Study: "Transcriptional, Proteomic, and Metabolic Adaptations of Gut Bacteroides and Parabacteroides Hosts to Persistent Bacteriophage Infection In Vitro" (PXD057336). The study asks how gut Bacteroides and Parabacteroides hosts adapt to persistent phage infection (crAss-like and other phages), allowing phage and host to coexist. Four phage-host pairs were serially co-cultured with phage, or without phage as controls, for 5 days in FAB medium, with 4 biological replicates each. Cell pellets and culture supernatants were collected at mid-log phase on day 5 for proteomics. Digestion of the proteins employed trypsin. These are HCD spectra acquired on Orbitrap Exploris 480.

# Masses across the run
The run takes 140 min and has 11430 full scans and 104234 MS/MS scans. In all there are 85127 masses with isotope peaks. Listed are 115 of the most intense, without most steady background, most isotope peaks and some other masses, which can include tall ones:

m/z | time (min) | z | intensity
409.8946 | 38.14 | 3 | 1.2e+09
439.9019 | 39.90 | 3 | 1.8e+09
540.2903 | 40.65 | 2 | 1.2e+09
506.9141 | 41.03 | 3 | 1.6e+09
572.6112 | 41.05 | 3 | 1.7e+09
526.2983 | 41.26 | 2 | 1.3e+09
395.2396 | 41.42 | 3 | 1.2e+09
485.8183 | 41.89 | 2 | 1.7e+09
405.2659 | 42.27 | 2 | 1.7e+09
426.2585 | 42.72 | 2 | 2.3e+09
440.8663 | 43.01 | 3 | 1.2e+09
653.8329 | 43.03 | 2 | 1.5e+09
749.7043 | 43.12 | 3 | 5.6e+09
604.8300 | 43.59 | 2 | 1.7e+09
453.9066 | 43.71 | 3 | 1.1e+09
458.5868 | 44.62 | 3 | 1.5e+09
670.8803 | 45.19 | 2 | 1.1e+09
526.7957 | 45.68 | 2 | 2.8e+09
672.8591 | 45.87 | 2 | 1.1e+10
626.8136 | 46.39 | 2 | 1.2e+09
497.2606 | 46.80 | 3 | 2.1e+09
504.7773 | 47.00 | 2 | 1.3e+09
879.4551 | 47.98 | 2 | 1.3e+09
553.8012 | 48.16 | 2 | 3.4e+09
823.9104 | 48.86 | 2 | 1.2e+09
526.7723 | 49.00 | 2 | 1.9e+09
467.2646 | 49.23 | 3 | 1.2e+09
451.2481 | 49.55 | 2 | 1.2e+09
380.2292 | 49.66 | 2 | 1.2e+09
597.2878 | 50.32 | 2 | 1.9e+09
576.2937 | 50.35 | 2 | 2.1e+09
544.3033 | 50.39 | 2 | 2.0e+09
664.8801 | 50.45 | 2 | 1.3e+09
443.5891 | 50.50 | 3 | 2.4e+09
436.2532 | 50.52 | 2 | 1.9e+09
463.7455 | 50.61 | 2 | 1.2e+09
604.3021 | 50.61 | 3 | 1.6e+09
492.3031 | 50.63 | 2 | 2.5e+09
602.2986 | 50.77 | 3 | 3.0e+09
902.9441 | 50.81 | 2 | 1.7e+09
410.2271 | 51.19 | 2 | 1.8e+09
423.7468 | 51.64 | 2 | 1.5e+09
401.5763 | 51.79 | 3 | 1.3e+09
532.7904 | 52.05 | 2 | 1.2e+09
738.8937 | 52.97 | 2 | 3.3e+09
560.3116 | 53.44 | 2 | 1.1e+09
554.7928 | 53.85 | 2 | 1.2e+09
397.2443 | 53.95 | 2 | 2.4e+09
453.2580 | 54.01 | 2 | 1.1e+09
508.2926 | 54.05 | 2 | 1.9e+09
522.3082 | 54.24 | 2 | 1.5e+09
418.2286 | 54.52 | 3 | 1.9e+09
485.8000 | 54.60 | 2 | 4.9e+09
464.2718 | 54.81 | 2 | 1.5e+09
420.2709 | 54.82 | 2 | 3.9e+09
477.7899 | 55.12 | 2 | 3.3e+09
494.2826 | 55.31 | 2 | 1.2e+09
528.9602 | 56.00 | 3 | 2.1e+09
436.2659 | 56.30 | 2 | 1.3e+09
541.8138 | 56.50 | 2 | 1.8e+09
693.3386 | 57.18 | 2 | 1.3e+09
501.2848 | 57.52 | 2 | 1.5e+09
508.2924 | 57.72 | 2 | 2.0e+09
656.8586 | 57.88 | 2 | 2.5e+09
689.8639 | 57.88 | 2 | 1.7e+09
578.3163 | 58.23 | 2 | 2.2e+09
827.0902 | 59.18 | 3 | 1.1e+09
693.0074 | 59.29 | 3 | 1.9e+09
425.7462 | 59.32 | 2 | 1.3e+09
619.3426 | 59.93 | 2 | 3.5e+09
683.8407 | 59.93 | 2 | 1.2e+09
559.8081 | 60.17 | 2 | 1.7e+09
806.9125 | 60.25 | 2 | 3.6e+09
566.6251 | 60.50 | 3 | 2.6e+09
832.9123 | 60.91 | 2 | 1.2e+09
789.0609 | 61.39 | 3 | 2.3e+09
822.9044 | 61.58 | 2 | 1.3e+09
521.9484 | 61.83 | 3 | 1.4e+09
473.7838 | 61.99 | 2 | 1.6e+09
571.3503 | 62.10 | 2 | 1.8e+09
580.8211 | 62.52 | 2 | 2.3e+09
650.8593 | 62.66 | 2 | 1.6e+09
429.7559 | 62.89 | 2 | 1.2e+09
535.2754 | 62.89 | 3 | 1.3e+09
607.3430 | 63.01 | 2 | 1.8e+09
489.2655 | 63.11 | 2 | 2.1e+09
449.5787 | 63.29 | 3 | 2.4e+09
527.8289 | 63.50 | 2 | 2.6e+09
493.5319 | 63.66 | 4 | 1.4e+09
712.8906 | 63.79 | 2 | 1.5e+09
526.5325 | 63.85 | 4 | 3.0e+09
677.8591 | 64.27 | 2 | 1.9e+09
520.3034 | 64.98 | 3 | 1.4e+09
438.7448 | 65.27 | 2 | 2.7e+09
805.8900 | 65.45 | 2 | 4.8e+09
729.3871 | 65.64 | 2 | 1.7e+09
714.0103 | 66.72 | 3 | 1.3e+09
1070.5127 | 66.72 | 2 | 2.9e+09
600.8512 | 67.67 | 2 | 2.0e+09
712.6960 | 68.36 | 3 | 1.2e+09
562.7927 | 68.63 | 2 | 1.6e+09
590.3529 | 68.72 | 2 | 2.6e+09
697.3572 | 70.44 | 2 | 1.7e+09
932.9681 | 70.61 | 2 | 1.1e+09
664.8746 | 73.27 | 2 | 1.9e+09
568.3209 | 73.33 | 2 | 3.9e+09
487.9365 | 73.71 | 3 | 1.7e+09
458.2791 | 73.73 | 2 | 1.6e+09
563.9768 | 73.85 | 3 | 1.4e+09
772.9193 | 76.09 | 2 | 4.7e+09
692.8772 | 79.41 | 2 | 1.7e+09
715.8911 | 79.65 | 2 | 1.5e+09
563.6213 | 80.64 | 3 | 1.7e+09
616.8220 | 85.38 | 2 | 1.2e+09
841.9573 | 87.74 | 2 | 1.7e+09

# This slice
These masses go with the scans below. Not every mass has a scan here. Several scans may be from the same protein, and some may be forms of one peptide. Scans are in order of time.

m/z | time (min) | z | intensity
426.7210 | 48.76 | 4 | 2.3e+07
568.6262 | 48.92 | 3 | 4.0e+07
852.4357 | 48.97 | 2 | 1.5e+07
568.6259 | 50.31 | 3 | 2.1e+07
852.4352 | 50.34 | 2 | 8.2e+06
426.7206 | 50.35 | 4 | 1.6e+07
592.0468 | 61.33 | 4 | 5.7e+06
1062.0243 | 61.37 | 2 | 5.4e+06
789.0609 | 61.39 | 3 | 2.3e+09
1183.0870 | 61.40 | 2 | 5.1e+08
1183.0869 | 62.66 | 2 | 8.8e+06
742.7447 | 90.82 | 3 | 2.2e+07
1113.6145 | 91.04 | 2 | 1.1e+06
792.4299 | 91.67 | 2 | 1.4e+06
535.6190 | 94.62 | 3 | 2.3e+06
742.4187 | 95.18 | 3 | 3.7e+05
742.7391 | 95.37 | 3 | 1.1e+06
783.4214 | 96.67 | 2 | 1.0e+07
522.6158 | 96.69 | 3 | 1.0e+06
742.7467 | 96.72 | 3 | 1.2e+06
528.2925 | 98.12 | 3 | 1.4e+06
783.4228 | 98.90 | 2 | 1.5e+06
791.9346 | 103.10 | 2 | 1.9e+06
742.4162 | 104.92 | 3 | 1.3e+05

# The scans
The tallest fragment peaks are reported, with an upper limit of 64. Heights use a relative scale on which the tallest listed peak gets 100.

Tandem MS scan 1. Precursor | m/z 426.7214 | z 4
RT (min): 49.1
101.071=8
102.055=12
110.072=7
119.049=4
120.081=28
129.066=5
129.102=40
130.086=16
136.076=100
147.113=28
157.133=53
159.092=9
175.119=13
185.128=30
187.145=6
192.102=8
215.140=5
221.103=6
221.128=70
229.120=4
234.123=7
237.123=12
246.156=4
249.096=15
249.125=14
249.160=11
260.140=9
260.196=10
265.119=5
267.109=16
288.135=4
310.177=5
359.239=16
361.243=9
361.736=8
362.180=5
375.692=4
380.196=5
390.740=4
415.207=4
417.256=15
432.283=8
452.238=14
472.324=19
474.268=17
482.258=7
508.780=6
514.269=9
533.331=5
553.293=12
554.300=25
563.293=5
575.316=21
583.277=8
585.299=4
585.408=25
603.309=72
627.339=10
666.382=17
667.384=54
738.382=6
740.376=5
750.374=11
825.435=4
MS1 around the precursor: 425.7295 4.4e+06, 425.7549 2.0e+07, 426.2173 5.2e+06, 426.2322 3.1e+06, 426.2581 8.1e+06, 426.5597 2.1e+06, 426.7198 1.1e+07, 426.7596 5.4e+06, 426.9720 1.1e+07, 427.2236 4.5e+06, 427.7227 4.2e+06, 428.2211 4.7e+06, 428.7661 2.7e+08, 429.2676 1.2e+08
Annotated peaks: y1 147.113 | y2 260.196 | y3 361.243 | y4 432.283 | y5 533.331 | y7 825.435 | y10 2+ 563.293 | y11 2+ 627.339 | y13 3+ 514.269 | b2 265.119 | y1-H2O 129.102 | y1-NH3 130.086 | a2 237.123 | E immonium 102.055 | Y immonium 136.076 | W immonium 159.092
Likeliest peptide: YTWKDGKEYTATLK
Probability correct: 99%
Other possibilities: none
Source protein: Cell surface protein (DWX27_23740, A0AAQ0LIL2, Bacteroides intestinalis)
Probably co-isolated: TFEDAIR, charge 2, m/z 426.22; its peaks: y1 175.119 | b2 249.125 | y3 359.239 | y4 474.268 | y5 603.309 | y6 750.374

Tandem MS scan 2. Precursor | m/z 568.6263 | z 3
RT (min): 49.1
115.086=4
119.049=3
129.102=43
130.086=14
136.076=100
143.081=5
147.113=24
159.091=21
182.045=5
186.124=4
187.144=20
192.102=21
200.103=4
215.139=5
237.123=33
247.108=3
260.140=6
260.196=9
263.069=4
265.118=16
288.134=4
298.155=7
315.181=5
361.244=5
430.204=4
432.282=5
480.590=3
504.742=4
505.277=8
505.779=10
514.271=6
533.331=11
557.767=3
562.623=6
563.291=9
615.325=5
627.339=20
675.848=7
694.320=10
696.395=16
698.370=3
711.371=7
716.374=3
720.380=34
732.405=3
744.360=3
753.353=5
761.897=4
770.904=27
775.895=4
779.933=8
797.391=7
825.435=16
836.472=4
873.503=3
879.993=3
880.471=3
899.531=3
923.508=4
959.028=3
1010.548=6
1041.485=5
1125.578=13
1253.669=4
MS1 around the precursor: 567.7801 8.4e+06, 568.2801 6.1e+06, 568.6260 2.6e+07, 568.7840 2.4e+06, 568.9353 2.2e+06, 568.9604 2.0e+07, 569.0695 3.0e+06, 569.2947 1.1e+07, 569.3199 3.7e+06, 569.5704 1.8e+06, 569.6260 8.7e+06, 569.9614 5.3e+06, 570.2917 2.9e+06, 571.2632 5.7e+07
The same neutral mass as scan 1, at another charge and at about the same time. The peaks in common include scan 1's y2, y3, y4, y5, y7, y10 2+, y11 2+ and y13 3+.
Annotated peaks: y1 147.113 | y2 260.196 | y3 361.244 | y4 432.282 | y5 533.331 | y6 696.395 | y7 825.435 | y9 1010.548 | y9 2+ 505.779 | y10 1125.578 | y10 2+ 563.291 | y11 1253.669 | y11 2+ 627.339 | y12 2+ 720.380 | y12 3+ 480.590 | y13 2+ 770.904 | y13 3+ 514.271 | b2 265.118 | b5 694.320 | b8 2+ 504.742 | y1-H2O 129.102 | y1-NH3 130.086 | y12-H2O 2+ 711.371 | y13-H2O 2+ 761.897 | b2-H2O 247.108 | a2 237.123 | p-H2O 3+ 562.623 | GK internal 186.124 | TL-CO internal 187.144 | TL internal 215.139 | TW-CO internal 260.140 | TW internal 288.134 | WK internal 315.181 | Y immonium 136.076 | W immonium 159.091
Likeliest peptide: YTWKDGKEYTATLK
Probability correct: 99%
Other possibilities: none
Source protein: Cell surface protein (DWX27_23740, A0AAQ0LIL2, Bacteroides intestinalis)

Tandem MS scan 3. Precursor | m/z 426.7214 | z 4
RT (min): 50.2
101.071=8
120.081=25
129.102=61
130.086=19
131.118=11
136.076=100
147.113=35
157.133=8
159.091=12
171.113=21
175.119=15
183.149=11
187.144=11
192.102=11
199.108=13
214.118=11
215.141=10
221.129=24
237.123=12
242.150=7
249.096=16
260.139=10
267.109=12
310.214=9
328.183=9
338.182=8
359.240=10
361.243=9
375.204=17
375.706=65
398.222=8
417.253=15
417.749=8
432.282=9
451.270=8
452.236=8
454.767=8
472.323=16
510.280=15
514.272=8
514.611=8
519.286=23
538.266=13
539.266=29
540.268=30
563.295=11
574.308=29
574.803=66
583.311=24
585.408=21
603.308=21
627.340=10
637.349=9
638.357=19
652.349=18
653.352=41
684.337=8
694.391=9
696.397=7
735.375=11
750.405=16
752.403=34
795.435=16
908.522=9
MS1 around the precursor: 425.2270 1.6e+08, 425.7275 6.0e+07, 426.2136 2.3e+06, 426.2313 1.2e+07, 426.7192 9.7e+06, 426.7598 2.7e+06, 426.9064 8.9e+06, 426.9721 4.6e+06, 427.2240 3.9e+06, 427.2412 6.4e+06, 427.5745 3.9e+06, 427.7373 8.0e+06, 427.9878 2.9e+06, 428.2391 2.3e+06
The same precursor as scan 1. Shared peaks include scan 1's y1, y3, y4, y10 2+, y11 2+ and y13 3+.
Annotated peaks: y1 147.113 | y3 361.243 | y4 432.282 | y6 696.397 | y10 2+ 563.295 | y11 2+ 627.340 | y13 3+ 514.272 | y1-H2O 129.102 | y1-NH3 130.086 | a2 237.123 | Y immonium 136.076 | W immonium 159.091 | y13 3+ iso1 514.611
Likeliest peptide: YTWKDGKEYTATLK
Probability correct: 99%
Other possibilities: none
Source protein: Cell surface protein (DWX27_23740, A0AAQ0LIL2, Bacteroides intestinalis)
Probably co-isolated: IQELTDKIYR, charge 3, m/z 426.91; its peaks: y1 175.119 | b2 242.150 | y2 338.182 | y3 451.270 | y5 694.391 | y6 795.435 | y7 908.522

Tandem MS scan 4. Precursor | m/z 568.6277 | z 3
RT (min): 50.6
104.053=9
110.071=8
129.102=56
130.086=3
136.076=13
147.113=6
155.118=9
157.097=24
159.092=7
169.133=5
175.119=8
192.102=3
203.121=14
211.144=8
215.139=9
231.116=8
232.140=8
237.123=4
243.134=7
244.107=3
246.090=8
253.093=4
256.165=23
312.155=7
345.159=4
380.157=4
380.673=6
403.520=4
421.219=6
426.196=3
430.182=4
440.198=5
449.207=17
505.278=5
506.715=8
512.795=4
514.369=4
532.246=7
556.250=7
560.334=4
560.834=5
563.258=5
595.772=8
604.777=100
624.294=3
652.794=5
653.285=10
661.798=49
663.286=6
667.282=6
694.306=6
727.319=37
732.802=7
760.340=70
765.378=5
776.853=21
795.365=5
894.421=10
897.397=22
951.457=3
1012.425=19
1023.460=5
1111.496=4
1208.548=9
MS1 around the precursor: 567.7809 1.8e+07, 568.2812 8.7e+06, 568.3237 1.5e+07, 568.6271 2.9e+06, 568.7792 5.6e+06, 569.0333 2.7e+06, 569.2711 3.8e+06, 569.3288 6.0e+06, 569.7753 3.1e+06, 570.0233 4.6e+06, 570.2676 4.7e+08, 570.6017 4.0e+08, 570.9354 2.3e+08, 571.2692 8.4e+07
Annotated peaks: y1 147.113 | b5 694.306 | y1-H2O 129.102 | y1-NH3 130.086 | a2 237.123 | Y immonium 136.076 | W immonium 159.092
Likeliest peptide: YTWKDGKEYTATLK
Probability correct: 60%
Other possibilities: something else [40%]
Source protein: Cell surface protein (DWX27_23740, A0AAQ0LIL2, Bacteroides intestinalis), if the peptide is right

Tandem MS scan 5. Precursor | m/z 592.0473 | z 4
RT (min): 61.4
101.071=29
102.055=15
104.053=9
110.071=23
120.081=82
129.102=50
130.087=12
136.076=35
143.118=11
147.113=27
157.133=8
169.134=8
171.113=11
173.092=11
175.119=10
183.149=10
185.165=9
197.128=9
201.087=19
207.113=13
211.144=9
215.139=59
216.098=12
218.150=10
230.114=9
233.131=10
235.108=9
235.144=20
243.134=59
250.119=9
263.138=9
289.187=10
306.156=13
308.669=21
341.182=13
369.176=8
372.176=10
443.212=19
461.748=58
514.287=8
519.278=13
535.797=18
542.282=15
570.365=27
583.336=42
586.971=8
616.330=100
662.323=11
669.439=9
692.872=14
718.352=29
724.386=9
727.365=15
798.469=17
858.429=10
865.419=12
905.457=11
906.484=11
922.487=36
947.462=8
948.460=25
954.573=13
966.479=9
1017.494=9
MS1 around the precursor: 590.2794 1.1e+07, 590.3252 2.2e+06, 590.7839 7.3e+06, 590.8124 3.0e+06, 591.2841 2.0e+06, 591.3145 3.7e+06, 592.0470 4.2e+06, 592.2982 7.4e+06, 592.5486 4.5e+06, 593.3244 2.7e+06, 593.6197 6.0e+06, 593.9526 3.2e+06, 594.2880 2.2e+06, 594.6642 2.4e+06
Annotated peaks: y1 147.113 | y2 218.150 | y3 289.187 | y5 519.278 | y6 616.330 | y6 2+ 308.669 | y8 858.429 | b2 243.134 | b3 372.176 | b4 443.212 | b5 542.282 | y1-H2O 129.102 | y1-NH3 130.087 | y7-NH3 727.365 | a2 215.139 | a5 514.287 | PAH internal 306.156 | Q immonium 101.071 | E immonium 102.055 | H immonium 110.071 | F immonium 120.081
Likeliest peptide: LEEAVPAHPVTDFTNQPTEAAK
Probability correct: 90%
Other possibilities: none
Source protein: Cell surface protein (DWX27_23740, A0AAQ0LIL2, Bacteroides intestinalis)

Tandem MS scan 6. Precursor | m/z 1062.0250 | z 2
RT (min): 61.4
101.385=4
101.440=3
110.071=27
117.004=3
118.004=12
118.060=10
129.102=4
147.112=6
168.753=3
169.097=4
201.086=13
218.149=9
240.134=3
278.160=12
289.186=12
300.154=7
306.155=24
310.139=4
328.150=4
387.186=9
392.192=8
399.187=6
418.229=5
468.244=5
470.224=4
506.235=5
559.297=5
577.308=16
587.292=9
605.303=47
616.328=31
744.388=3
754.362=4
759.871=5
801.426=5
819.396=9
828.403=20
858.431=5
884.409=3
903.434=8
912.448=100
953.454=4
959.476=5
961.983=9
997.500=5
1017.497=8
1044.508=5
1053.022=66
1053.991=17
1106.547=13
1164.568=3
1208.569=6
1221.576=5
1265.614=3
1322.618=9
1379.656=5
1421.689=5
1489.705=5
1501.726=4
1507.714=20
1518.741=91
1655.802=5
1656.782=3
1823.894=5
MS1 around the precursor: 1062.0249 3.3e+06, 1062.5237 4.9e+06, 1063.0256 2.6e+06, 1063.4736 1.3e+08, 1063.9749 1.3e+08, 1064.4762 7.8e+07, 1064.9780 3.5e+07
Compared with scan 5, the neutral mass is about 242.12 Da lighter. The peaks in common include that scan's y1, y2, y3, y6 and y8. Moved by the same mass: that scan's b4 to 201.086 (b2 here), b5 to 300.154 (b3 here).
Annotated peaks: y1 147.112 | y2 218.149 | y3 289.186 | y4 418.229 | y6 616.328 | y7 744.388 | y8 858.431 | y9 959.476 | y10 1106.547 | y11 1221.576 | y12 1322.618 | y13 1421.689 | y14 1518.741 | y14 2+ 759.871 | y15 1655.802 | y15 2+ 828.403 | y17 1823.894 | y17 2+ 912.448 | y18 2+ 961.983 | y19 2+ 997.500 | b2 201.086 | b3 300.154 | b5 468.244 | b6 605.303 | b8 801.426 | b10 1017.497 | b11 1164.568 | b12 1265.614 | b13 1379.656 | b14 1507.714 | b14 2+ 754.362 | b18 2+ 953.454 | y1-H2O 129.102 | y14-NH3 1501.726 | y15-H2O 2+ 819.396 | b6-H2O 587.292 | b14-H2O 1489.705 | a6 577.308 | p-H2O 2+ 1053.022 | PA internal 169.097 | PAH internal 306.155 | PTE-H2O internal 310.139 | PTE internal 328.150 | PTEA internal 399.187 | PTEAA internal 470.224 | H immonium 110.071
Likeliest peptide: EAVPAHPVTDFTNQPTEAAK
Probability correct: 99%
Other possibilities: none
Source protein: Cell surface protein (DWX27_23740, A0AAQ0LIL2, Bacteroides intestinalis)

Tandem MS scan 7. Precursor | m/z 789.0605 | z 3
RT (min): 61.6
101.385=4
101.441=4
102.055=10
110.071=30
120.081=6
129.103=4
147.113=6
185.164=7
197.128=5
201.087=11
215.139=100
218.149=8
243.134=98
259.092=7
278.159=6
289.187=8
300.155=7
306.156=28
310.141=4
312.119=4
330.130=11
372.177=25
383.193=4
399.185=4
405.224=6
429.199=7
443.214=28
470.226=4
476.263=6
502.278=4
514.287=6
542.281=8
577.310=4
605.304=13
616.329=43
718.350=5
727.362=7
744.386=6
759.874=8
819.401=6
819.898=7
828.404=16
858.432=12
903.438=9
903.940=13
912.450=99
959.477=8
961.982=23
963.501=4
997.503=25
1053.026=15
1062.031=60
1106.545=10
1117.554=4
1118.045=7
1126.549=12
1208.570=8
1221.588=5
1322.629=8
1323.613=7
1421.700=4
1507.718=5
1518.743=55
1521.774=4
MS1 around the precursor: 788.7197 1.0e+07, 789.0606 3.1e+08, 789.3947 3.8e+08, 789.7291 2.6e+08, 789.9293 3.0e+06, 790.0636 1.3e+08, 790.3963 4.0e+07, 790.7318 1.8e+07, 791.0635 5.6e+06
Same neutral mass as scan 5, in a different charge state and at about the same time. Recurring here: that scan's b3, b4, b5, y1, y2, y3, y6 and y8.
Annotated peaks: y1 147.113 | y2 218.149 | y3 289.187 | y6 616.329 | y7 744.386 | y8 858.432 | y9 959.477 | y10 1106.545 | y12 1322.629 | y13 1421.700 | y14 1518.743 | y14 2+ 759.874 | y15 2+ 828.404 | y17 2+ 912.450 | y18 2+ 961.982 | y19 2+ 997.503 | y20 2+ 1062.031 | y21 2+ 1126.549 | b2 243.134 | b3 372.177 | b4 443.214 | b5 542.281 | y1-H2O 129.103 | y6-NH3 2+ 300.155 | y7-NH3 727.362 | y15-H2O 2+ 819.401 | y15-NH3 2+ 819.898 | y17-H2O 2+ 903.438 | y17-NH3 2+ 903.940 | y20-H2O 2+ 1053.026 | a2 215.139 | a5 514.287 | VP internal 197.128 | EA internal 201.087 | EE internal 259.092 | PAH internal 306.156 | EEA-H2O internal 312.119 | EEA internal 330.130 | PTEA internal 399.185 | VPAH internal 405.224 | EEAV internal 429.199 | PTEAA internal 470.226 | PAHPV internal 502.278 | E immonium 102.055 | H immonium 110.071 | F immonium 120.081
Likeliest peptide: LEEAVPAHPVTDFTNQPTEAAK
Probability correct: 99%
Other possibilities: none
Source protein: Cell surface protein (DWX27_23740, A0AAQ0LIL2, Bacteroides intestinalis)

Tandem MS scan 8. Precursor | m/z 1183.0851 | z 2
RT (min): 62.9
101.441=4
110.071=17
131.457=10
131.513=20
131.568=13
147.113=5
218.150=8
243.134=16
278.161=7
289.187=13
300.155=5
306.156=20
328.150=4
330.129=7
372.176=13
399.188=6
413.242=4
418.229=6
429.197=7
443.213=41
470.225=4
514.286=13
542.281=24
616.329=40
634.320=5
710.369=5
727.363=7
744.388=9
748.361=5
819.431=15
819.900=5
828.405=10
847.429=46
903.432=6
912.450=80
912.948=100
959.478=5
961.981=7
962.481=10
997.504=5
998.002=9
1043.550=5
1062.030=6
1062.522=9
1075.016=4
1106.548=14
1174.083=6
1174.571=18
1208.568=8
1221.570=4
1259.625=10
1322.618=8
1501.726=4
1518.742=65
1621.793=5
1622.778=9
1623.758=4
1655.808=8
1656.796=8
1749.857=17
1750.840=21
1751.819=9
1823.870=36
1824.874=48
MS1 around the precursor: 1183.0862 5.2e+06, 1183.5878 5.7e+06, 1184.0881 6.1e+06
Same neutral mass as scan 7, at another charge. Recurring here: that scan's y10, y12, y14, y15 2+, y17 2+, y18 2+, y19 2+ and y20 2+.
Annotated peaks: y1 147.113 | y2 218.150 | y3 289.187 | y4 418.229 | y6 616.329 | y7 744.388 | y9 959.478 | y10 1106.548 | y11 1221.570 | y12 1322.618 | y14 1518.742 | y15 1655.808 | y15 2+ 828.405 | y17 2+ 912.450 | y18 2+ 961.981 | y19 2+ 997.504 | y20 2+ 1062.030 | b2 243.134 | b3 372.176 | b4 443.213 | b5 542.281 | b7 710.369 | b8 847.429 | b10 1043.550 | b12 1259.625 | b15 1621.793 | b16 1749.857 | y7-NH3 727.363 | y14-NH3 1501.726 | a5 514.286 | a8 819.431 | p-H2O 2+ 1174.083 | p-NH3 2+ 1174.571 | EAV internal 300.155 | PAH internal 306.156 | PTE internal 328.150 | EEA internal 330.129 | PTEA internal 399.188 | EEAV internal 429.197 | PTEAA internal 470.225 | H immonium 110.071 | y17 2+ iso1 912.948 | y18 2+ iso1 962.481 | y19 2+ iso1 998.002
Likeliest peptide: LEEAVPAHPVTDFTNQPTEAAK
Probability correct: 99%
Other possibilities: none
Source protein: Cell surface protein (DWX27_23740, A0AAQ0LIL2, Bacteroides intestinalis)

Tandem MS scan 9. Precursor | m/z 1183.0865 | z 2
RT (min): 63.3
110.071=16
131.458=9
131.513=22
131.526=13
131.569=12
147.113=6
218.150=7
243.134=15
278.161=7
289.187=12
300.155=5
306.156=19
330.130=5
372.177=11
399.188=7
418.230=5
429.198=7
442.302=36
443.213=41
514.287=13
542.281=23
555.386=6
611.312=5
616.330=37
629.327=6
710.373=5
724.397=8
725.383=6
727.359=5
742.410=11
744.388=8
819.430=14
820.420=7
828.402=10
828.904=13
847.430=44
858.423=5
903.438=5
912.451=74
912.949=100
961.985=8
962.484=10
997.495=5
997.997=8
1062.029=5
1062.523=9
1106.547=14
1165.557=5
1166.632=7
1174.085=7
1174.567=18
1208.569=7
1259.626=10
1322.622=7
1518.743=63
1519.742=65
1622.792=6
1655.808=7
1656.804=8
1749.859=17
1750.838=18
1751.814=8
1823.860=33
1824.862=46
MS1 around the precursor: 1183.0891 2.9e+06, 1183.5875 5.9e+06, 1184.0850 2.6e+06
The same neutral mass as scan 7, at another charge, but 2 min later. Recurring here: scan 7's y10, y12, y14, y15 2+, y17 2+, y18 2+, y19 2+ and y20 2+.
Annotated peaks: y1 147.113 | y2 218.150 | y3 289.187 | y4 418.230 | y6 616.330 | y7 744.388 | y8 858.423 | y10 1106.547 | y12 1322.622 | y14 1518.743 | y15 1655.808 | y15 2+ 828.402 | y17 2+ 912.451 | y18 2+ 961.985 | y19 2+ 997.495 | y20 2+ 1062.029 | b2 243.134 | b3 372.177 | b4 443.213 | b5 542.281 | b7 710.373 | b8 847.430 | b12 1259.626 | b16 1749.859 | y7-NH3 727.359 | y17-H2O 2+ 903.438 | a5 514.287 | a8 819.430 | p-H2O 2+ 1174.085 | p-NH3 2+ 1174.567 | EAV internal 300.155 | PAH internal 306.156 | EEA internal 330.130 | PTEA internal 399.188 | EEAV internal 429.198 | H immonium 110.071 | y15 2+ iso1 828.904 | y17 2+ iso1 912.949 | y18 2+ iso1 962.484 | y19 2+ iso1 997.997 | y20 2+ iso1 1062.523 | y14 iso1 1519.742 | y15 iso1 1656.804
Likeliest peptide: LEEAVPAHPVTDFTNQPTEAAK
Probability correct: 99%
Other possibilities: none
Source protein: Cell surface protein (DWX27_23740, A0AAQ0LIL2, Bacteroides intestinalis)

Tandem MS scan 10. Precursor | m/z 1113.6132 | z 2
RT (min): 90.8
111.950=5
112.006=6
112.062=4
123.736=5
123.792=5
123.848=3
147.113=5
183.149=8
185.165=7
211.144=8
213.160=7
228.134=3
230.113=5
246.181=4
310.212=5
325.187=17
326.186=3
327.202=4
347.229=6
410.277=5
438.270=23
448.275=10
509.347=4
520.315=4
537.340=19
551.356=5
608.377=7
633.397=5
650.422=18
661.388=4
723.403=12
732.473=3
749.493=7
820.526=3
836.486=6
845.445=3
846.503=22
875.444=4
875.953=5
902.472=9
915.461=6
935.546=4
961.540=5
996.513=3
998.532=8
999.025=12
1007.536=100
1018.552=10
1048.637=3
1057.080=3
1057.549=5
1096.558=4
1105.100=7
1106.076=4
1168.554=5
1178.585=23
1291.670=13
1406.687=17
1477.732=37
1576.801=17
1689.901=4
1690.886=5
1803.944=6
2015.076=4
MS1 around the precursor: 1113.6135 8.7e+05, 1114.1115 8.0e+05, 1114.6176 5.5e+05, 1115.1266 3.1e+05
Annotated peaks: y1 147.113 | y2 246.181 | y3 347.229 | y4 448.275 | y6 661.388 | y8 846.503 | y9 961.540 | y10 1018.552 | y11 1178.585 | y12 1291.670 | y13 1406.687 | y14 1477.732 | y15 1576.801 | y16 1689.901 | y16 2+ 845.445 | y17 1803.944 | y17 2+ 902.472 | y19 2+ 1007.536 | y20 2+ 1057.080 | b2 213.160 | b3 310.212 | b5 537.340 | b6 650.422 | b7 749.493 | b8 820.526 | b9 935.546 | b10 1048.637 | y19-H2O 2+ 998.532 | y19-NH3 2+ 999.025 | b5-NH3 520.315 | b6-NH3 633.397 | b7-NH3 732.473 | a2 185.165 | a5 509.347 | p-NH3 2+ 1105.100 | PI-CO internal 183.149 | PI internal 211.144 | IN internal 228.134 | PIN internal 325.187 | NLV internal 327.202 | PINL internal 438.270 | PINLVA internal 608.377
Likeliest peptide: LVPINLVADIC(+57.02)GN(+0.98)GKNVTTVK
Probability correct: 99%
Other possibilities: none
Source protein: Cell surface protein (DWX27_23740, A0AAQ0LIL2, Bacteroides intestinalis)

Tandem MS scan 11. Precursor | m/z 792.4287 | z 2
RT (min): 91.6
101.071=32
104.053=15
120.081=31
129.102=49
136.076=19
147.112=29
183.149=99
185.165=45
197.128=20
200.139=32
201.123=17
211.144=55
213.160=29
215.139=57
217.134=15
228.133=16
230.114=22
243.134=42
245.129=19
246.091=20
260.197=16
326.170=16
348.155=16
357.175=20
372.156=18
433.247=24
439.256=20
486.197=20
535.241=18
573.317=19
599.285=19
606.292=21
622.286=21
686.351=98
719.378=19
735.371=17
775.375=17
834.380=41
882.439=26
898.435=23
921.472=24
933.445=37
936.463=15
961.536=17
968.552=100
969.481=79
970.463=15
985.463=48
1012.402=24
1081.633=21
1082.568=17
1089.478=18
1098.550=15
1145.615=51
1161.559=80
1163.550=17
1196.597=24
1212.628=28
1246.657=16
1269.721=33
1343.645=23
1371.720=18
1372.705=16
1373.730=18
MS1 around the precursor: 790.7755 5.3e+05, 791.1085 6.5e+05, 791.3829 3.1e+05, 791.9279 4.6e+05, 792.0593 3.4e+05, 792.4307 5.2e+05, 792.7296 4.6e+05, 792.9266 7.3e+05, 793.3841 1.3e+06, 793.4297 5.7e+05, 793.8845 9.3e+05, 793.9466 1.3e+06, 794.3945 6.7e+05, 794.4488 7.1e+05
Compared with scan 10, the neutral mass is about 642.37 Da lighter. Recurring here: that scan's b2 and y1. Moved by the same mass, divided by the ion's charge: scan 10's y17 to 1161.559 (y11 here), y19 2+ to 686.351 (y13 2+ here).
Annotated peaks: y1 147.112 | y8 834.380 | y9 933.445 | y11 1161.559 | y13 2+ 686.351 | b2 213.160 | y1-H2O 129.102 | a2 185.165
Likeliest peptide: LVPIN(+0.98)LVADIC(+57.02)GNGK
Probability correct: 75%
Other possibilities: something else [25%]
Source protein: Cell surface protein (DWX27_23740, A0AAQ0LIL2, Bacteroides intestinalis), if the peptide is right

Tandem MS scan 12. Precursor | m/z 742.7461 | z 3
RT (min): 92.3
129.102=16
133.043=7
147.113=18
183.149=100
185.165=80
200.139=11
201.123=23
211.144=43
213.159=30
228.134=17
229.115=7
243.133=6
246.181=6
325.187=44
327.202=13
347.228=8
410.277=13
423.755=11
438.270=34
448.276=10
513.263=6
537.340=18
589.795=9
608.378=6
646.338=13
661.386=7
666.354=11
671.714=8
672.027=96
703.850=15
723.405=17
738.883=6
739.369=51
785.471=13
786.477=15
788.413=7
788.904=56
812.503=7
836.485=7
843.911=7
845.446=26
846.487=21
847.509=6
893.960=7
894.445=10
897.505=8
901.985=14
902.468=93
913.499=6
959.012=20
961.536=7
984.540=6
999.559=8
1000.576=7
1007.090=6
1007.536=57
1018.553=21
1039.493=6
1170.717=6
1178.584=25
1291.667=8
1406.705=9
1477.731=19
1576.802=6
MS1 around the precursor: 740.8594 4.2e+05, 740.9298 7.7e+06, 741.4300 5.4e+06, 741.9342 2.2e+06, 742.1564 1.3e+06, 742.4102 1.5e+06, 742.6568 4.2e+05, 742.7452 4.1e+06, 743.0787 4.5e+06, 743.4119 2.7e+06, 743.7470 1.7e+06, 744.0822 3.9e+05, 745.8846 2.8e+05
Same neutral mass as scan 10, at another charge. Recurring here: that scan's y11, y12, y13, y14, y15, y16 2+, y17 2+ and y19 2+.
Annotated peaks: y1 147.113 | y2 246.181 | y3 347.228 | y4 448.276 | y6 661.386 | y8 2+ 423.755 | y9 961.536 | y10 1018.553 | y11 1178.584 | y11 2+ 589.795 | y12 1291.667 | y12 2+ 646.338 | y13 1406.705 | y13 2+ 703.850 | y14 1477.731 | y14 2+ 739.369 | y15 1576.802 | y15 2+ 788.904 | y16 2+ 845.446 | y17 2+ 902.468 | y18 2+ 959.012 | y19 2+ 1007.536 | y19 3+ 672.027 | b2 213.159 | b5 537.340 | y1-H2O 129.102 | y17-NH3 2+ 893.960 | a2 185.165 | PI-CO internal 183.149 | IN-CO internal 200.139 | VT internal 201.123 | PI internal 211.144 | IN internal 228.134 | PIN internal 325.187 | NLV internal 327.202 | PINL internal 438.270 | PINLVA internal 608.378 | C(cam) immonium 133.043
Likeliest peptide: LVPINLVADIC(+57.02)GN(+0.98)GKNVTTVK
Probability correct: 98%
Other possibilities: none
Source protein: Cell surface protein (DWX27_23740, A0AAQ0LIL2, Bacteroides intestinalis)

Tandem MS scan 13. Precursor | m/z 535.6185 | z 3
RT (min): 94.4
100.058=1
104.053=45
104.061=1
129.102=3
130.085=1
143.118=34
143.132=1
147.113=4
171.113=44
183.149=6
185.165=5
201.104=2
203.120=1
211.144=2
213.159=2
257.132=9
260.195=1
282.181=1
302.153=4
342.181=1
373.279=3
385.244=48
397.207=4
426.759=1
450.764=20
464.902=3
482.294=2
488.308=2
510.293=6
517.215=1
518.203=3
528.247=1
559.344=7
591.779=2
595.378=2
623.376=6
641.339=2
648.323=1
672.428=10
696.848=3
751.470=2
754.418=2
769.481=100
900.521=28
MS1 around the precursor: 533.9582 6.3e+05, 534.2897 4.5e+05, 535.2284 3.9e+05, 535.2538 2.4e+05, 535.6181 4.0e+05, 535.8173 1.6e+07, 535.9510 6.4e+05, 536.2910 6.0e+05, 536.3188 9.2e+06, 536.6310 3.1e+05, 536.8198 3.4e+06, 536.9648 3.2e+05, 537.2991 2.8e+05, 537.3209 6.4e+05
Annotated peaks: y1 147.113 | y6 648.323 | y11 2+ 591.779 | y13 2+ 696.848 | y13 3+ 464.902 | b2 213.159 | y1-H2O 129.102 | y1-NH3 130.085 | y5-NH3 518.203 | a2 185.165
Likeliest peptide: LVPINLVADIC(+57.02)GNGK plus a sodium ion in place of a proton (+21.982 Da), site not determined
Probability correct: 40%
Other possibilities: something else [60%]
Source protein: Cell surface protein (DWX27_23740, A0AAQ0LIL2, Bacteroides intestinalis), if the peptide is right

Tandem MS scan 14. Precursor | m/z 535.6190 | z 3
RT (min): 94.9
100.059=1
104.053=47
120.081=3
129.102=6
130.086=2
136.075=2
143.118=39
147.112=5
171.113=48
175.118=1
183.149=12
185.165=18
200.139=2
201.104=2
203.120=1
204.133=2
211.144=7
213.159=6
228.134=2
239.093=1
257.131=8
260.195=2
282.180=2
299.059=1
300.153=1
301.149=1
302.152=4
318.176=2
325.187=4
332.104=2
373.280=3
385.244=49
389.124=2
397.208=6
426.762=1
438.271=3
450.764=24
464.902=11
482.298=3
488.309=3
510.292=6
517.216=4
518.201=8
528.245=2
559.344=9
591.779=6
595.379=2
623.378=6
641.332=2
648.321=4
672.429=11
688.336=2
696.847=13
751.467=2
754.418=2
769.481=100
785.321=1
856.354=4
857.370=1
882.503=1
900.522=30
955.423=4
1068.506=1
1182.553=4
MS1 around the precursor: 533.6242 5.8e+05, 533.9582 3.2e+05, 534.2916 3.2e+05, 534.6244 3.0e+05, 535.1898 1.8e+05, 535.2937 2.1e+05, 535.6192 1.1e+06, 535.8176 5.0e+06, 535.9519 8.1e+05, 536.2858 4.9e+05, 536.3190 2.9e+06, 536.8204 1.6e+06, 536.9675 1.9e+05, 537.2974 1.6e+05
Relative to scan 10, this peptide measures about 621.38 Da lighter. Shared peaks include scan 10's b2 and y1. Shifted by that mass: scan 10's y13 to 785.321 (y7 here), y14 to 856.354 (y8 here), y15 to 955.423 (y9 here), y16 to 1068.506 (y10 here), y17 to 1182.553 (y11 here).
Annotated peaks: y1 147.112 | y2 204.133 | y3 318.176 | y7 785.321 | y8 856.354 | y9 955.423 | y10 1068.506 | y11 1182.553 | y11 2+ 591.779 | y13 2+ 696.847 | y13 3+ 464.902 | b2 213.159 | y1-H2O 129.102 | y1-NH3 130.086 | y3-NH3 301.149 | y5-NH3 518.201 | y13-NH3 2+ 688.336 | a2 185.165
Likeliest peptide: LVPINLVADIC(+57.02)GNGK + a sodium ion in place of a proton (+21.982 Da) (site open)
Probability correct: 75%
Other possibilities: something else [25%]
Source protein: Cell surface protein (DWX27_23740, A0AAQ0LIL2, Bacteroides intestinalis), if the peptide is right

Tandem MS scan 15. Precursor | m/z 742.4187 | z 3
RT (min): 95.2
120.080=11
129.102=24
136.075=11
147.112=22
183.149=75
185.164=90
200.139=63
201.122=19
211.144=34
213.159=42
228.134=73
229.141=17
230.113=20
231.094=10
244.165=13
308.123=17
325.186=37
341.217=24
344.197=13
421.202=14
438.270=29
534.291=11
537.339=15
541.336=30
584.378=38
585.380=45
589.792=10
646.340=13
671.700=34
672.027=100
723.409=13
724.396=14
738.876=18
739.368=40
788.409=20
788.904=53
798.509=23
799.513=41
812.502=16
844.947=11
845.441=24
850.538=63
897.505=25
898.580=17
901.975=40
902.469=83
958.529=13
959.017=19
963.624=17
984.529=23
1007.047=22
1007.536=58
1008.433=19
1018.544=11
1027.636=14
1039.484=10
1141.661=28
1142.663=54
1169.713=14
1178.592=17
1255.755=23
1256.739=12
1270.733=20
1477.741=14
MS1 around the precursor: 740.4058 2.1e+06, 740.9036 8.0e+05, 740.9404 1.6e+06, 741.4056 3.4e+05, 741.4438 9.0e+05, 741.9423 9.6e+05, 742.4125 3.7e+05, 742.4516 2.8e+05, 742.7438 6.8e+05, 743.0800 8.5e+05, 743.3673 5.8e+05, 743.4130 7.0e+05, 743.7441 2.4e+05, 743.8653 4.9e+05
Compared with scan 10, the neutral mass is about 0.98 Da lighter. Shared peaks include scan 10's b2, b5 and y1. Moved by the same mass, divided by the ion's charge: scan 10's y16 2+ to 844.947, y17 2+ to 901.975, y19 2+ to 1007.047.
Annotated peaks: y1 147.112 | y14 2+ 738.876 | y15 2+ 788.409 | y16 2+ 844.947 | y17 2+ 901.975 | y19 2+ 1007.047 | y19 3+ 671.700 | b2 213.159 | b5 537.339 | y1-H2O 129.102 | a2 185.164 | y17 2+ iso1 902.469
Likeliest peptide: LVPINLVADIC(+57.02)GNGKNVTTVK
Probability correct: 90%
Other possibilities: none
Source protein: Cell surface protein (DWX27_23740, A0AAQ0LIL2, Bacteroides intestinalis)
Probably co-isolated: NLIDQVTIPAGVLK, charge 2, m/z 740.94; its peaks: b2 228.134 | b3 341.217 | y6 584.378 | y8 798.509 | b8 897.505

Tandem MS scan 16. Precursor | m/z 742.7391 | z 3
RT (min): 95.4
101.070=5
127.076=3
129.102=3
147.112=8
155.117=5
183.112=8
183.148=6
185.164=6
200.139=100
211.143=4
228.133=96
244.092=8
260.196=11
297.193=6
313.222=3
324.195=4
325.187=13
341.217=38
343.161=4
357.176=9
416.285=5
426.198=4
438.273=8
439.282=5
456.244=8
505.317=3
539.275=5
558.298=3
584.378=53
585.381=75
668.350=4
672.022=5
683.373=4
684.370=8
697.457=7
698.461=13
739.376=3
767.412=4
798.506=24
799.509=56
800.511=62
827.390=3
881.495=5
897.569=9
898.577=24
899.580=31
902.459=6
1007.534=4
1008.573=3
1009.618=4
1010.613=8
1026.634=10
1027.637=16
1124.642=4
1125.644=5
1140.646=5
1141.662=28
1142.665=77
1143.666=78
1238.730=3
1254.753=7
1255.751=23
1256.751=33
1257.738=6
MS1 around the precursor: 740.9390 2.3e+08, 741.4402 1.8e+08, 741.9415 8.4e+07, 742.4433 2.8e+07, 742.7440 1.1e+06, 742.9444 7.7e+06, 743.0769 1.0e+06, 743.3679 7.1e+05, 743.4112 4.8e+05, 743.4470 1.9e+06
Annotated peaks: none
Likeliest peptide: no confident match

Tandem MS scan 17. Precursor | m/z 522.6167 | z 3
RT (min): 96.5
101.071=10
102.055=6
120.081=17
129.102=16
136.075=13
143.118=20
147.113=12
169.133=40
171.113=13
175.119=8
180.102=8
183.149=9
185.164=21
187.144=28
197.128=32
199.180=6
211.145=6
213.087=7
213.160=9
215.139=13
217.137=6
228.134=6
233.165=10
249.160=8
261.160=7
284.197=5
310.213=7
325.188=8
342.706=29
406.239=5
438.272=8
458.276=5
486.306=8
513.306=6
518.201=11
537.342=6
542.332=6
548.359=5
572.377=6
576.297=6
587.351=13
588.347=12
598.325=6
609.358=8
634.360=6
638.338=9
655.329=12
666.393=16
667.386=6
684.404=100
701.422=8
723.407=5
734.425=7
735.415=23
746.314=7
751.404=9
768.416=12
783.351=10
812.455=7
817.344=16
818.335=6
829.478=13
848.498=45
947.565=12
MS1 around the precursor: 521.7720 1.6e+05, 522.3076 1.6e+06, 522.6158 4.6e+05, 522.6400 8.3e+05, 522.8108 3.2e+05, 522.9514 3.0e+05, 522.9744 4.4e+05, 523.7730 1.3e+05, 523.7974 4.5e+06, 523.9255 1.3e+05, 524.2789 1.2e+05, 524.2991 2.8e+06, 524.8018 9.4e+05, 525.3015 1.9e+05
Annotated peaks: y1 147.113 | y5 518.201 | y7 746.314 | y8 817.344 | b2 213.160 | b3 310.213 | b5 537.342 | y1-H2O 129.102 | a2 185.164
Likeliest peptide: LVPINLVADIC(+57.02)GN(-17.03)GK
Probability correct: 40%
Other possibilities: something else [60%]
Source protein: Cell surface protein (DWX27_23740, A0AAQ0LIL2, Bacteroides intestinalis), if the peptide is right

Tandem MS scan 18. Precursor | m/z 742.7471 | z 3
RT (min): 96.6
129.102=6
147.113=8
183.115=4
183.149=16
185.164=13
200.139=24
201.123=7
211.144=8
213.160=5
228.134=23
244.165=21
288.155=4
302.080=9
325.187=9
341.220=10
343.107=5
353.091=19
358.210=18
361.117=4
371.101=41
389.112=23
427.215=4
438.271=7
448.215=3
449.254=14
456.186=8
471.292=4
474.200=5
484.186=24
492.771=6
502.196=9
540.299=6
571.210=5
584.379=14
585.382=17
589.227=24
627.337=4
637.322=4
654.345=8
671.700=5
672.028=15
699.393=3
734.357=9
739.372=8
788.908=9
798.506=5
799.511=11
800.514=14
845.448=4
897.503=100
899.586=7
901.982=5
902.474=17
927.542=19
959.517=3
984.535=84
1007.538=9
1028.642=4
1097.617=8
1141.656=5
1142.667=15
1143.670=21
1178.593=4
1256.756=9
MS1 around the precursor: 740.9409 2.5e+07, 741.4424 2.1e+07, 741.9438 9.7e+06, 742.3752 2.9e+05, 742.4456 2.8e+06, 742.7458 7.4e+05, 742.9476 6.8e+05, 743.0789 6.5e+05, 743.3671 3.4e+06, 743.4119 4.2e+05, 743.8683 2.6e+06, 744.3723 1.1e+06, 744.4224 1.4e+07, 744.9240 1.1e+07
The same precursor as scan 12, but 4 min later. The peaks in common include that scan's y1, y11, y14 2+, y15 2+, y16 2+, y17 2+, y19 2+ and y19 3+.
Annotated peaks: y1 147.113 | y11 1178.593 | y14 2+ 739.372 | y15 2+ 788.908 | y16 2+ 845.448 | y17 2+ 902.474 | y19 2+ 1007.538 | y19 3+ 672.028 | b2 213.160 | y1-H2O 129.102 | y12-H2O 2+ 637.322 | a2 185.164
Likeliest peptide: LVPINLVADIC(+57.02)GN(+0.98)GKNVTTVK
Probability correct: 55%
Other possibilities: LVPINLVADIC(+57.02)GNGKN(+0.98)VTTVK [15%]; something else [30%]
The site of the modification is ambiguous.
Source protein: Cell surface protein (DWX27_23740, A0AAQ0LIL2, Bacteroides intestinalis), if the peptide is right

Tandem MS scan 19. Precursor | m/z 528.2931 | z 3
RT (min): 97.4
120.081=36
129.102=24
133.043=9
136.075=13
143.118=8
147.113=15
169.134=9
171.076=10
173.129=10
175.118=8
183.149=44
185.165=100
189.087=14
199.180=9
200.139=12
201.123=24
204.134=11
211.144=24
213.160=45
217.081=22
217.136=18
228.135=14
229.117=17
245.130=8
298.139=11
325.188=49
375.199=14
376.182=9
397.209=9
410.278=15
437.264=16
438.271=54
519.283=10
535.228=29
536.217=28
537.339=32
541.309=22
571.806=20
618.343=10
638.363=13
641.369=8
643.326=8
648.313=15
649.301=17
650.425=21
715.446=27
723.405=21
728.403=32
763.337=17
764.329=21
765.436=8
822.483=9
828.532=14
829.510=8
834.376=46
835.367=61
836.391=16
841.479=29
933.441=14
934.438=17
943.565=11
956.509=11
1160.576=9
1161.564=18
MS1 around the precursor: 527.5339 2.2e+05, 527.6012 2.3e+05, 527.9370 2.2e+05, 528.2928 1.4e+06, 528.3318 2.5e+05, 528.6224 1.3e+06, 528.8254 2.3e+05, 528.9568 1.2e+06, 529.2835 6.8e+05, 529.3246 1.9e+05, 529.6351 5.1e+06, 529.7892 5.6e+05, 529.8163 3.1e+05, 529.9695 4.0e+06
Relative to scan 15, the neutral mass is about 642.38 Da lighter. The peaks in common include that scan's b2, b5 and y1.
Annotated peaks: y1 147.113 | y2 204.134 | y4 375.199 | y5 535.228 | y6 648.313 | y7 763.337 | y8 834.376 | y9 933.441 | y11 1160.576 | b2 213.160 | b5 537.339 | b6 650.425 | y1-H2O 129.102 | a2 185.165 | PIN internal 325.188 | PINL internal 438.271 | C(cam) immonium 133.043
Likeliest peptide: LVPINLVADIC(+57.02)GNGK
Probability correct: 99%
Other possibilities: none
Source protein: Cell surface protein (DWX27_23740, A0AAQ0LIL2, Bacteroides intestinalis)

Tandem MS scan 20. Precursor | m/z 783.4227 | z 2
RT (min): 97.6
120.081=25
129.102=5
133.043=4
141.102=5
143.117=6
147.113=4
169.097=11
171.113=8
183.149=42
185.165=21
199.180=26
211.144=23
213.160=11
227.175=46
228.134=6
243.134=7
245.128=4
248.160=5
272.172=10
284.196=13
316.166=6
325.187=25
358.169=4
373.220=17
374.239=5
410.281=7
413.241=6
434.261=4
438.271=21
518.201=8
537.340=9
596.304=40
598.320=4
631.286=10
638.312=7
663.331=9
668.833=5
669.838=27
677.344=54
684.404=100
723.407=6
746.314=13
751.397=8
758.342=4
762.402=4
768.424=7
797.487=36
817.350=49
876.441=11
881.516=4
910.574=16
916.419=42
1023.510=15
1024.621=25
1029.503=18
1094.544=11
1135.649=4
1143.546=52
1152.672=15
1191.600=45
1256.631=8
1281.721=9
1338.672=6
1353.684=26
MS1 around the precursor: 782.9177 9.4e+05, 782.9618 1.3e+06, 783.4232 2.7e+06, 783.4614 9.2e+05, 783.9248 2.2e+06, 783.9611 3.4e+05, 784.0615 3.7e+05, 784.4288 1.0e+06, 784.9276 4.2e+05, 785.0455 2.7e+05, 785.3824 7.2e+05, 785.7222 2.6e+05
Against scan 19, the neutral mass is about 17.03 Da lighter. Shared peaks include that scan's b2, b5 and y1. Moved by the same mass: scan 19's y4 to 358.169, y5 to 518.201, y6 to 631.286, y7 to 746.314, y8 to 817.350.
Annotated peaks: y1 147.113 | y4 358.169 | y5 518.201 | y6 631.286 | y7 746.314 | y8 817.350 | y9 916.419 | y10 1029.503 | y11 1143.546 | y12 1256.631 | y13 1353.684 | y13 2+ 677.344 | b2 213.160 | b5 537.340 | y1-H2O 129.102 | y13-NH3 2+ 668.833 | a2 185.165 | LVA internal 284.196 | PIN internal 325.187 | PINL internal 438.271 | C(cam) immonium 133.043
Likeliest peptide: LVPINLVADIC(+57.02)GN(-17.03)GK
Probability correct: 65%
Other possibilities: something else [35%]
Source protein: Cell surface protein (DWX27_23740, A0AAQ0LIL2, Bacteroides intestinalis), if the peptide is right

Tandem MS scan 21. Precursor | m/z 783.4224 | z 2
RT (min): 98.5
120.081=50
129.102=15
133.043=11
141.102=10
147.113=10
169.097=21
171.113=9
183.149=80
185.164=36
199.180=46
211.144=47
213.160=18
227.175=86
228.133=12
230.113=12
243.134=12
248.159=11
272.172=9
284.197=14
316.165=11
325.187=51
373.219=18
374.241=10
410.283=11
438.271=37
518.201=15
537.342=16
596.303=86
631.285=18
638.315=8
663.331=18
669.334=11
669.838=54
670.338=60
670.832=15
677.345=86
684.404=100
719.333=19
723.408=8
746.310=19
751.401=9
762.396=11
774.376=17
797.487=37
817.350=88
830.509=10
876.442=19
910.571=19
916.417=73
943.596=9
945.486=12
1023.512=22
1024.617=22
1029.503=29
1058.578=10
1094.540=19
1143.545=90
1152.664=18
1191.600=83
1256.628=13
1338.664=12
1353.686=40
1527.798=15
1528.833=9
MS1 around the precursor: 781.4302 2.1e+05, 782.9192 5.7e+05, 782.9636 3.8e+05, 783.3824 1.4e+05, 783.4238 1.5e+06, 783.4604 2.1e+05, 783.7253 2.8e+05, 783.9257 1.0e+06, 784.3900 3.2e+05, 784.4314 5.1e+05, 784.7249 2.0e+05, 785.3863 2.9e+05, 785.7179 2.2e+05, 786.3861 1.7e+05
Compared with scan 19, the neutral mass is about 17.03 Da lighter. Recurring here: scan 19's b2, b5 and y1. Moved by the same mass: scan 19's y5 to 518.201, y6 to 631.285, y7 to 746.310, y8 to 817.350, y9 to 916.417.
Annotated peaks: y1 147.113 | y5 518.201 | y6 631.285 | y7 746.310 | y8 817.350 | y9 916.417 | y10 1029.503 | y11 1143.545 | y12 1256.628 | y13 1353.686 | y13 2+ 677.345 | b2 213.160 | b5 537.342 | y1-H2O 129.102 | a2 185.164 | LVA internal 284.197 | PIN internal 325.187 | PINL internal 438.271 | C(cam) immonium 133.043
Likeliest peptide: LVPINLVADIC(+57.02)GN(-17.03)GK
Probability correct: 65%
Other possibilities: something else [35%]
Source protein: Cell surface protein (DWX27_23740, A0AAQ0LIL2, Bacteroides intestinalis), if the peptide is right

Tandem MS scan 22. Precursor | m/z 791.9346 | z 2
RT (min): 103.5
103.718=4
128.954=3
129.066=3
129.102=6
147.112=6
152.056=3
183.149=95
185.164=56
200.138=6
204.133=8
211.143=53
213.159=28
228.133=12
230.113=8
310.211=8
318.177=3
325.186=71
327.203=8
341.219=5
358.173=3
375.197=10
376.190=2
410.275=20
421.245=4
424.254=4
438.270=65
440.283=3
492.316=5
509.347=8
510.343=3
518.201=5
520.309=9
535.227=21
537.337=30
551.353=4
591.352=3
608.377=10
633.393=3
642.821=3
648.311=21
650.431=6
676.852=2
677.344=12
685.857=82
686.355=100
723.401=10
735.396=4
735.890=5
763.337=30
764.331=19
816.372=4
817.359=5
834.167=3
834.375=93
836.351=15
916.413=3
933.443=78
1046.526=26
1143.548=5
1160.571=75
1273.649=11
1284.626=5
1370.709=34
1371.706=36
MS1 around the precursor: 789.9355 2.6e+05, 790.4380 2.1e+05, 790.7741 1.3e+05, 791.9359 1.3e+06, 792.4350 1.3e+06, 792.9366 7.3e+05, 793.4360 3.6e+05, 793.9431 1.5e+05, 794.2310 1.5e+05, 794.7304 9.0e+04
The same neutral mass as scan 19, at another charge, but 6 min later. Shared peaks include scan 19's y2, y4, y5, y6, y7, y8, y9 and y11.
Annotated peaks: y1 147.112 | y2 204.133 | y3 318.177 | y4 375.197 | y5 535.227 | y6 648.311 | y7 763.337 | y8 834.375 | y9 933.443 | y10 1046.526 | y11 1160.571 | y12 1273.649 | y13 1370.709 | y13 2+ 685.857 | y14 2+ 735.396 | b2 213.159 | b3 310.211 | b5 537.337 | y1-H2O 129.102 | y4-NH3 358.173 | y5-NH3 518.201 | y8-H2O 816.372 | y9-NH3 916.413 | y11-NH3 1143.548 | y13-H2O 2+ 676.852 | y13-NH3 2+ 677.344 | b5-NH3 520.309 | b6-NH3 633.393 | a2 185.164 | a5 509.347 | PI-CO internal 183.149 | IN-CO internal 200.138 | PI internal 211.143 | IN internal 228.133 | PIN internal 325.186 | NLV internal 327.203 | INL internal 341.219 | VPIN internal 424.254 | PINL internal 438.270 | INLV internal 440.283 | PINLVA internal 608.377 | y13 2+ iso1 686.355 | y13 iso1 1371.706
Likeliest peptide: LVPINLVADIC(+57.02)GNGK
Probability correct: 99%
Other possibilities: none
Source protein: Cell surface protein (DWX27_23740, A0AAQ0LIL2, Bacteroides intestinalis)

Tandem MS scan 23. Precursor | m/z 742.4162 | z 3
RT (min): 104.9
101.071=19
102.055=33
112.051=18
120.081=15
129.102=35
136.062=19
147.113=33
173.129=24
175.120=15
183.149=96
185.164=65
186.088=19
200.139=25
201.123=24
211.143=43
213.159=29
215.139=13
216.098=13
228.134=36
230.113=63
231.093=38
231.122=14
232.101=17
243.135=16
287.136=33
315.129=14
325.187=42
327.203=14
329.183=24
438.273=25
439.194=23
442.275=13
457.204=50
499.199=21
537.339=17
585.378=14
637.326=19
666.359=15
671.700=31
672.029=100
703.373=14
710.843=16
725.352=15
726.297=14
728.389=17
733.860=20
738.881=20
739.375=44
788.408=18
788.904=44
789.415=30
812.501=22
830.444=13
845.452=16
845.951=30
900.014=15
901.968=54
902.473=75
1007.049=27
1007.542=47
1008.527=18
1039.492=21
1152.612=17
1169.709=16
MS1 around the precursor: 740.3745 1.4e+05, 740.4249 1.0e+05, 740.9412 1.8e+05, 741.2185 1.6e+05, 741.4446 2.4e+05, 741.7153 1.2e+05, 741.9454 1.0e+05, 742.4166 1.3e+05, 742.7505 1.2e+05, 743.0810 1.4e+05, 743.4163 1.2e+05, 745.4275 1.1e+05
Same precursor as scan 15, but 10 min later. The peaks in common include scan 15's b2, b5, y1, y14 2+, y15 2+, y17 2+, y19 2+ and y19 3+.
Annotated peaks: y1 147.113 | y14 2+ 738.881 | y15 2+ 788.408 | y17 2+ 901.968 | y19 2+ 1007.049 | y19 3+ 671.700 | b2 213.159 | b5 537.339 | y1-H2O 129.102 | y12-NH3 2+ 637.326 | a2 185.164 | y17 2+ iso1 902.473 | y19 2+ iso1 1007.542
Likeliest peptide: LVPINLVADIC(+57.02)GNGKNVTTVK
Probability correct: 90%
Other possibilities: none
Source protein: Cell surface protein (DWX27_23740, A0AAQ0LIL2, Bacteroides intestinalis)

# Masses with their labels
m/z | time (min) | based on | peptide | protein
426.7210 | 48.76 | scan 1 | YTWKDGKEYTATLK | Cell surface protein (A0AAQ0LIL2)
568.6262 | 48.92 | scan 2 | YTWKDGKEYTATLK | Cell surface protein (A0AAQ0LIL2)
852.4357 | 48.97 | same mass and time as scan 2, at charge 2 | YTWKDGKEYTATLK | Cell surface protein (A0AAQ0LIL2)
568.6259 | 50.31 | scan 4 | YTWKDGKEYTATLK (uncertain) | Cell surface protein (A0AAQ0LIL2), if the peptide is right
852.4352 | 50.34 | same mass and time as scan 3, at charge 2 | YTWKDGKEYTATLK | Cell surface protein (A0AAQ0LIL2)
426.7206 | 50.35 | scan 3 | YTWKDGKEYTATLK | Cell surface protein (A0AAQ0LIL2)
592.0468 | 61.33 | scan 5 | LEEAVPAHPVTDFTNQPTEAAK | Cell surface protein (A0AAQ0LIL2)
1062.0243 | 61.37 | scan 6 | EAVPAHPVTDFTNQPTEAAK | Cell surface protein (A0AAQ0LIL2)
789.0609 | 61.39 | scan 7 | LEEAVPAHPVTDFTNQPTEAAK | Cell surface protein (A0AAQ0LIL2)
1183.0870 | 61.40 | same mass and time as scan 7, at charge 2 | LEEAVPAHPVTDFTNQPTEAAK | Cell surface protein (A0AAQ0LIL2)
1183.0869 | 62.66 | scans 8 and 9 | LEEAVPAHPVTDFTNQPTEAAK | Cell surface protein (A0AAQ0LIL2)
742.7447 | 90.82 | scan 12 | LVPINLVADIC(+57.02)GN(+0.98)GKNVTTVK | Cell surface protein (A0AAQ0LIL2)
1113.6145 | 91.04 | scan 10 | LVPINLVADIC(+57.02)GN(+0.98)GKNVTTVK | Cell surface protein (A0AAQ0LIL2)
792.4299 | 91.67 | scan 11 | LVPIN(+0.98)LVADIC(+57.02)GNGK (uncertain) | Cell surface protein (A0AAQ0LIL2), if the peptide is right
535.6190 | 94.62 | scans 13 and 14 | LVPINLVADIC(+57.02)GNGK with a sodium ion in place of a proton (+21.982 Da) (unlocalised) (uncertain) | Cell surface protein (A0AAQ0LIL2), if the peptide is right
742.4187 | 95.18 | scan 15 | LVPINLVADIC(+57.02)GNGKNVTTVK | Cell surface protein (A0AAQ0LIL2)
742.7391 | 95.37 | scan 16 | not assigned | -
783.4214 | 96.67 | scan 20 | LVPINLVADIC(+57.02)GN(-17.03)GK (uncertain) | Cell surface protein (A0AAQ0LIL2), if the peptide is right
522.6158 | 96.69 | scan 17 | LVPINLVADIC(+57.02)GN(-17.03)GK (only a guess) | Cell surface protein (A0AAQ0LIL2), if the peptide is right
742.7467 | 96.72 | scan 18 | LVPINLVADIC(+57.02)GN(+0.98)GKNVTTVK (uncertain) | Cell surface protein (A0AAQ0LIL2), if the peptide is right
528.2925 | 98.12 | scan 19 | LVPINLVADIC(+57.02)GNGK | Cell surface protein (A0AAQ0LIL2)
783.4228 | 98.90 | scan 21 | LVPINLVADIC(+57.02)GN(-17.03)GK (uncertain) | Cell surface protein (A0AAQ0LIL2), if the peptide is right
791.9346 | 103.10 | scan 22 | LVPINLVADIC(+57.02)GNGK | Cell surface protein (A0AAQ0LIL2)
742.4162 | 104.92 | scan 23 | LVPINLVADIC(+57.02)GNGKNVTTVK | Cell surface protein (A0AAQ0LIL2)

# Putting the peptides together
- Scans 1, 2, 3, 5, 6, 7, 8, 9, 10, 12, 15, 19, 22 and 23: 5 peptides of Cell surface protein (DWX27_23740, A0AAQ0LIL2, Bacteroides intestinalis). These scans cover residues 781-794, 829-850 and 856-876 of its 1050 residues. Scans 4, 11, 13, 14, 17, 18, 20 and 21 may belong here too.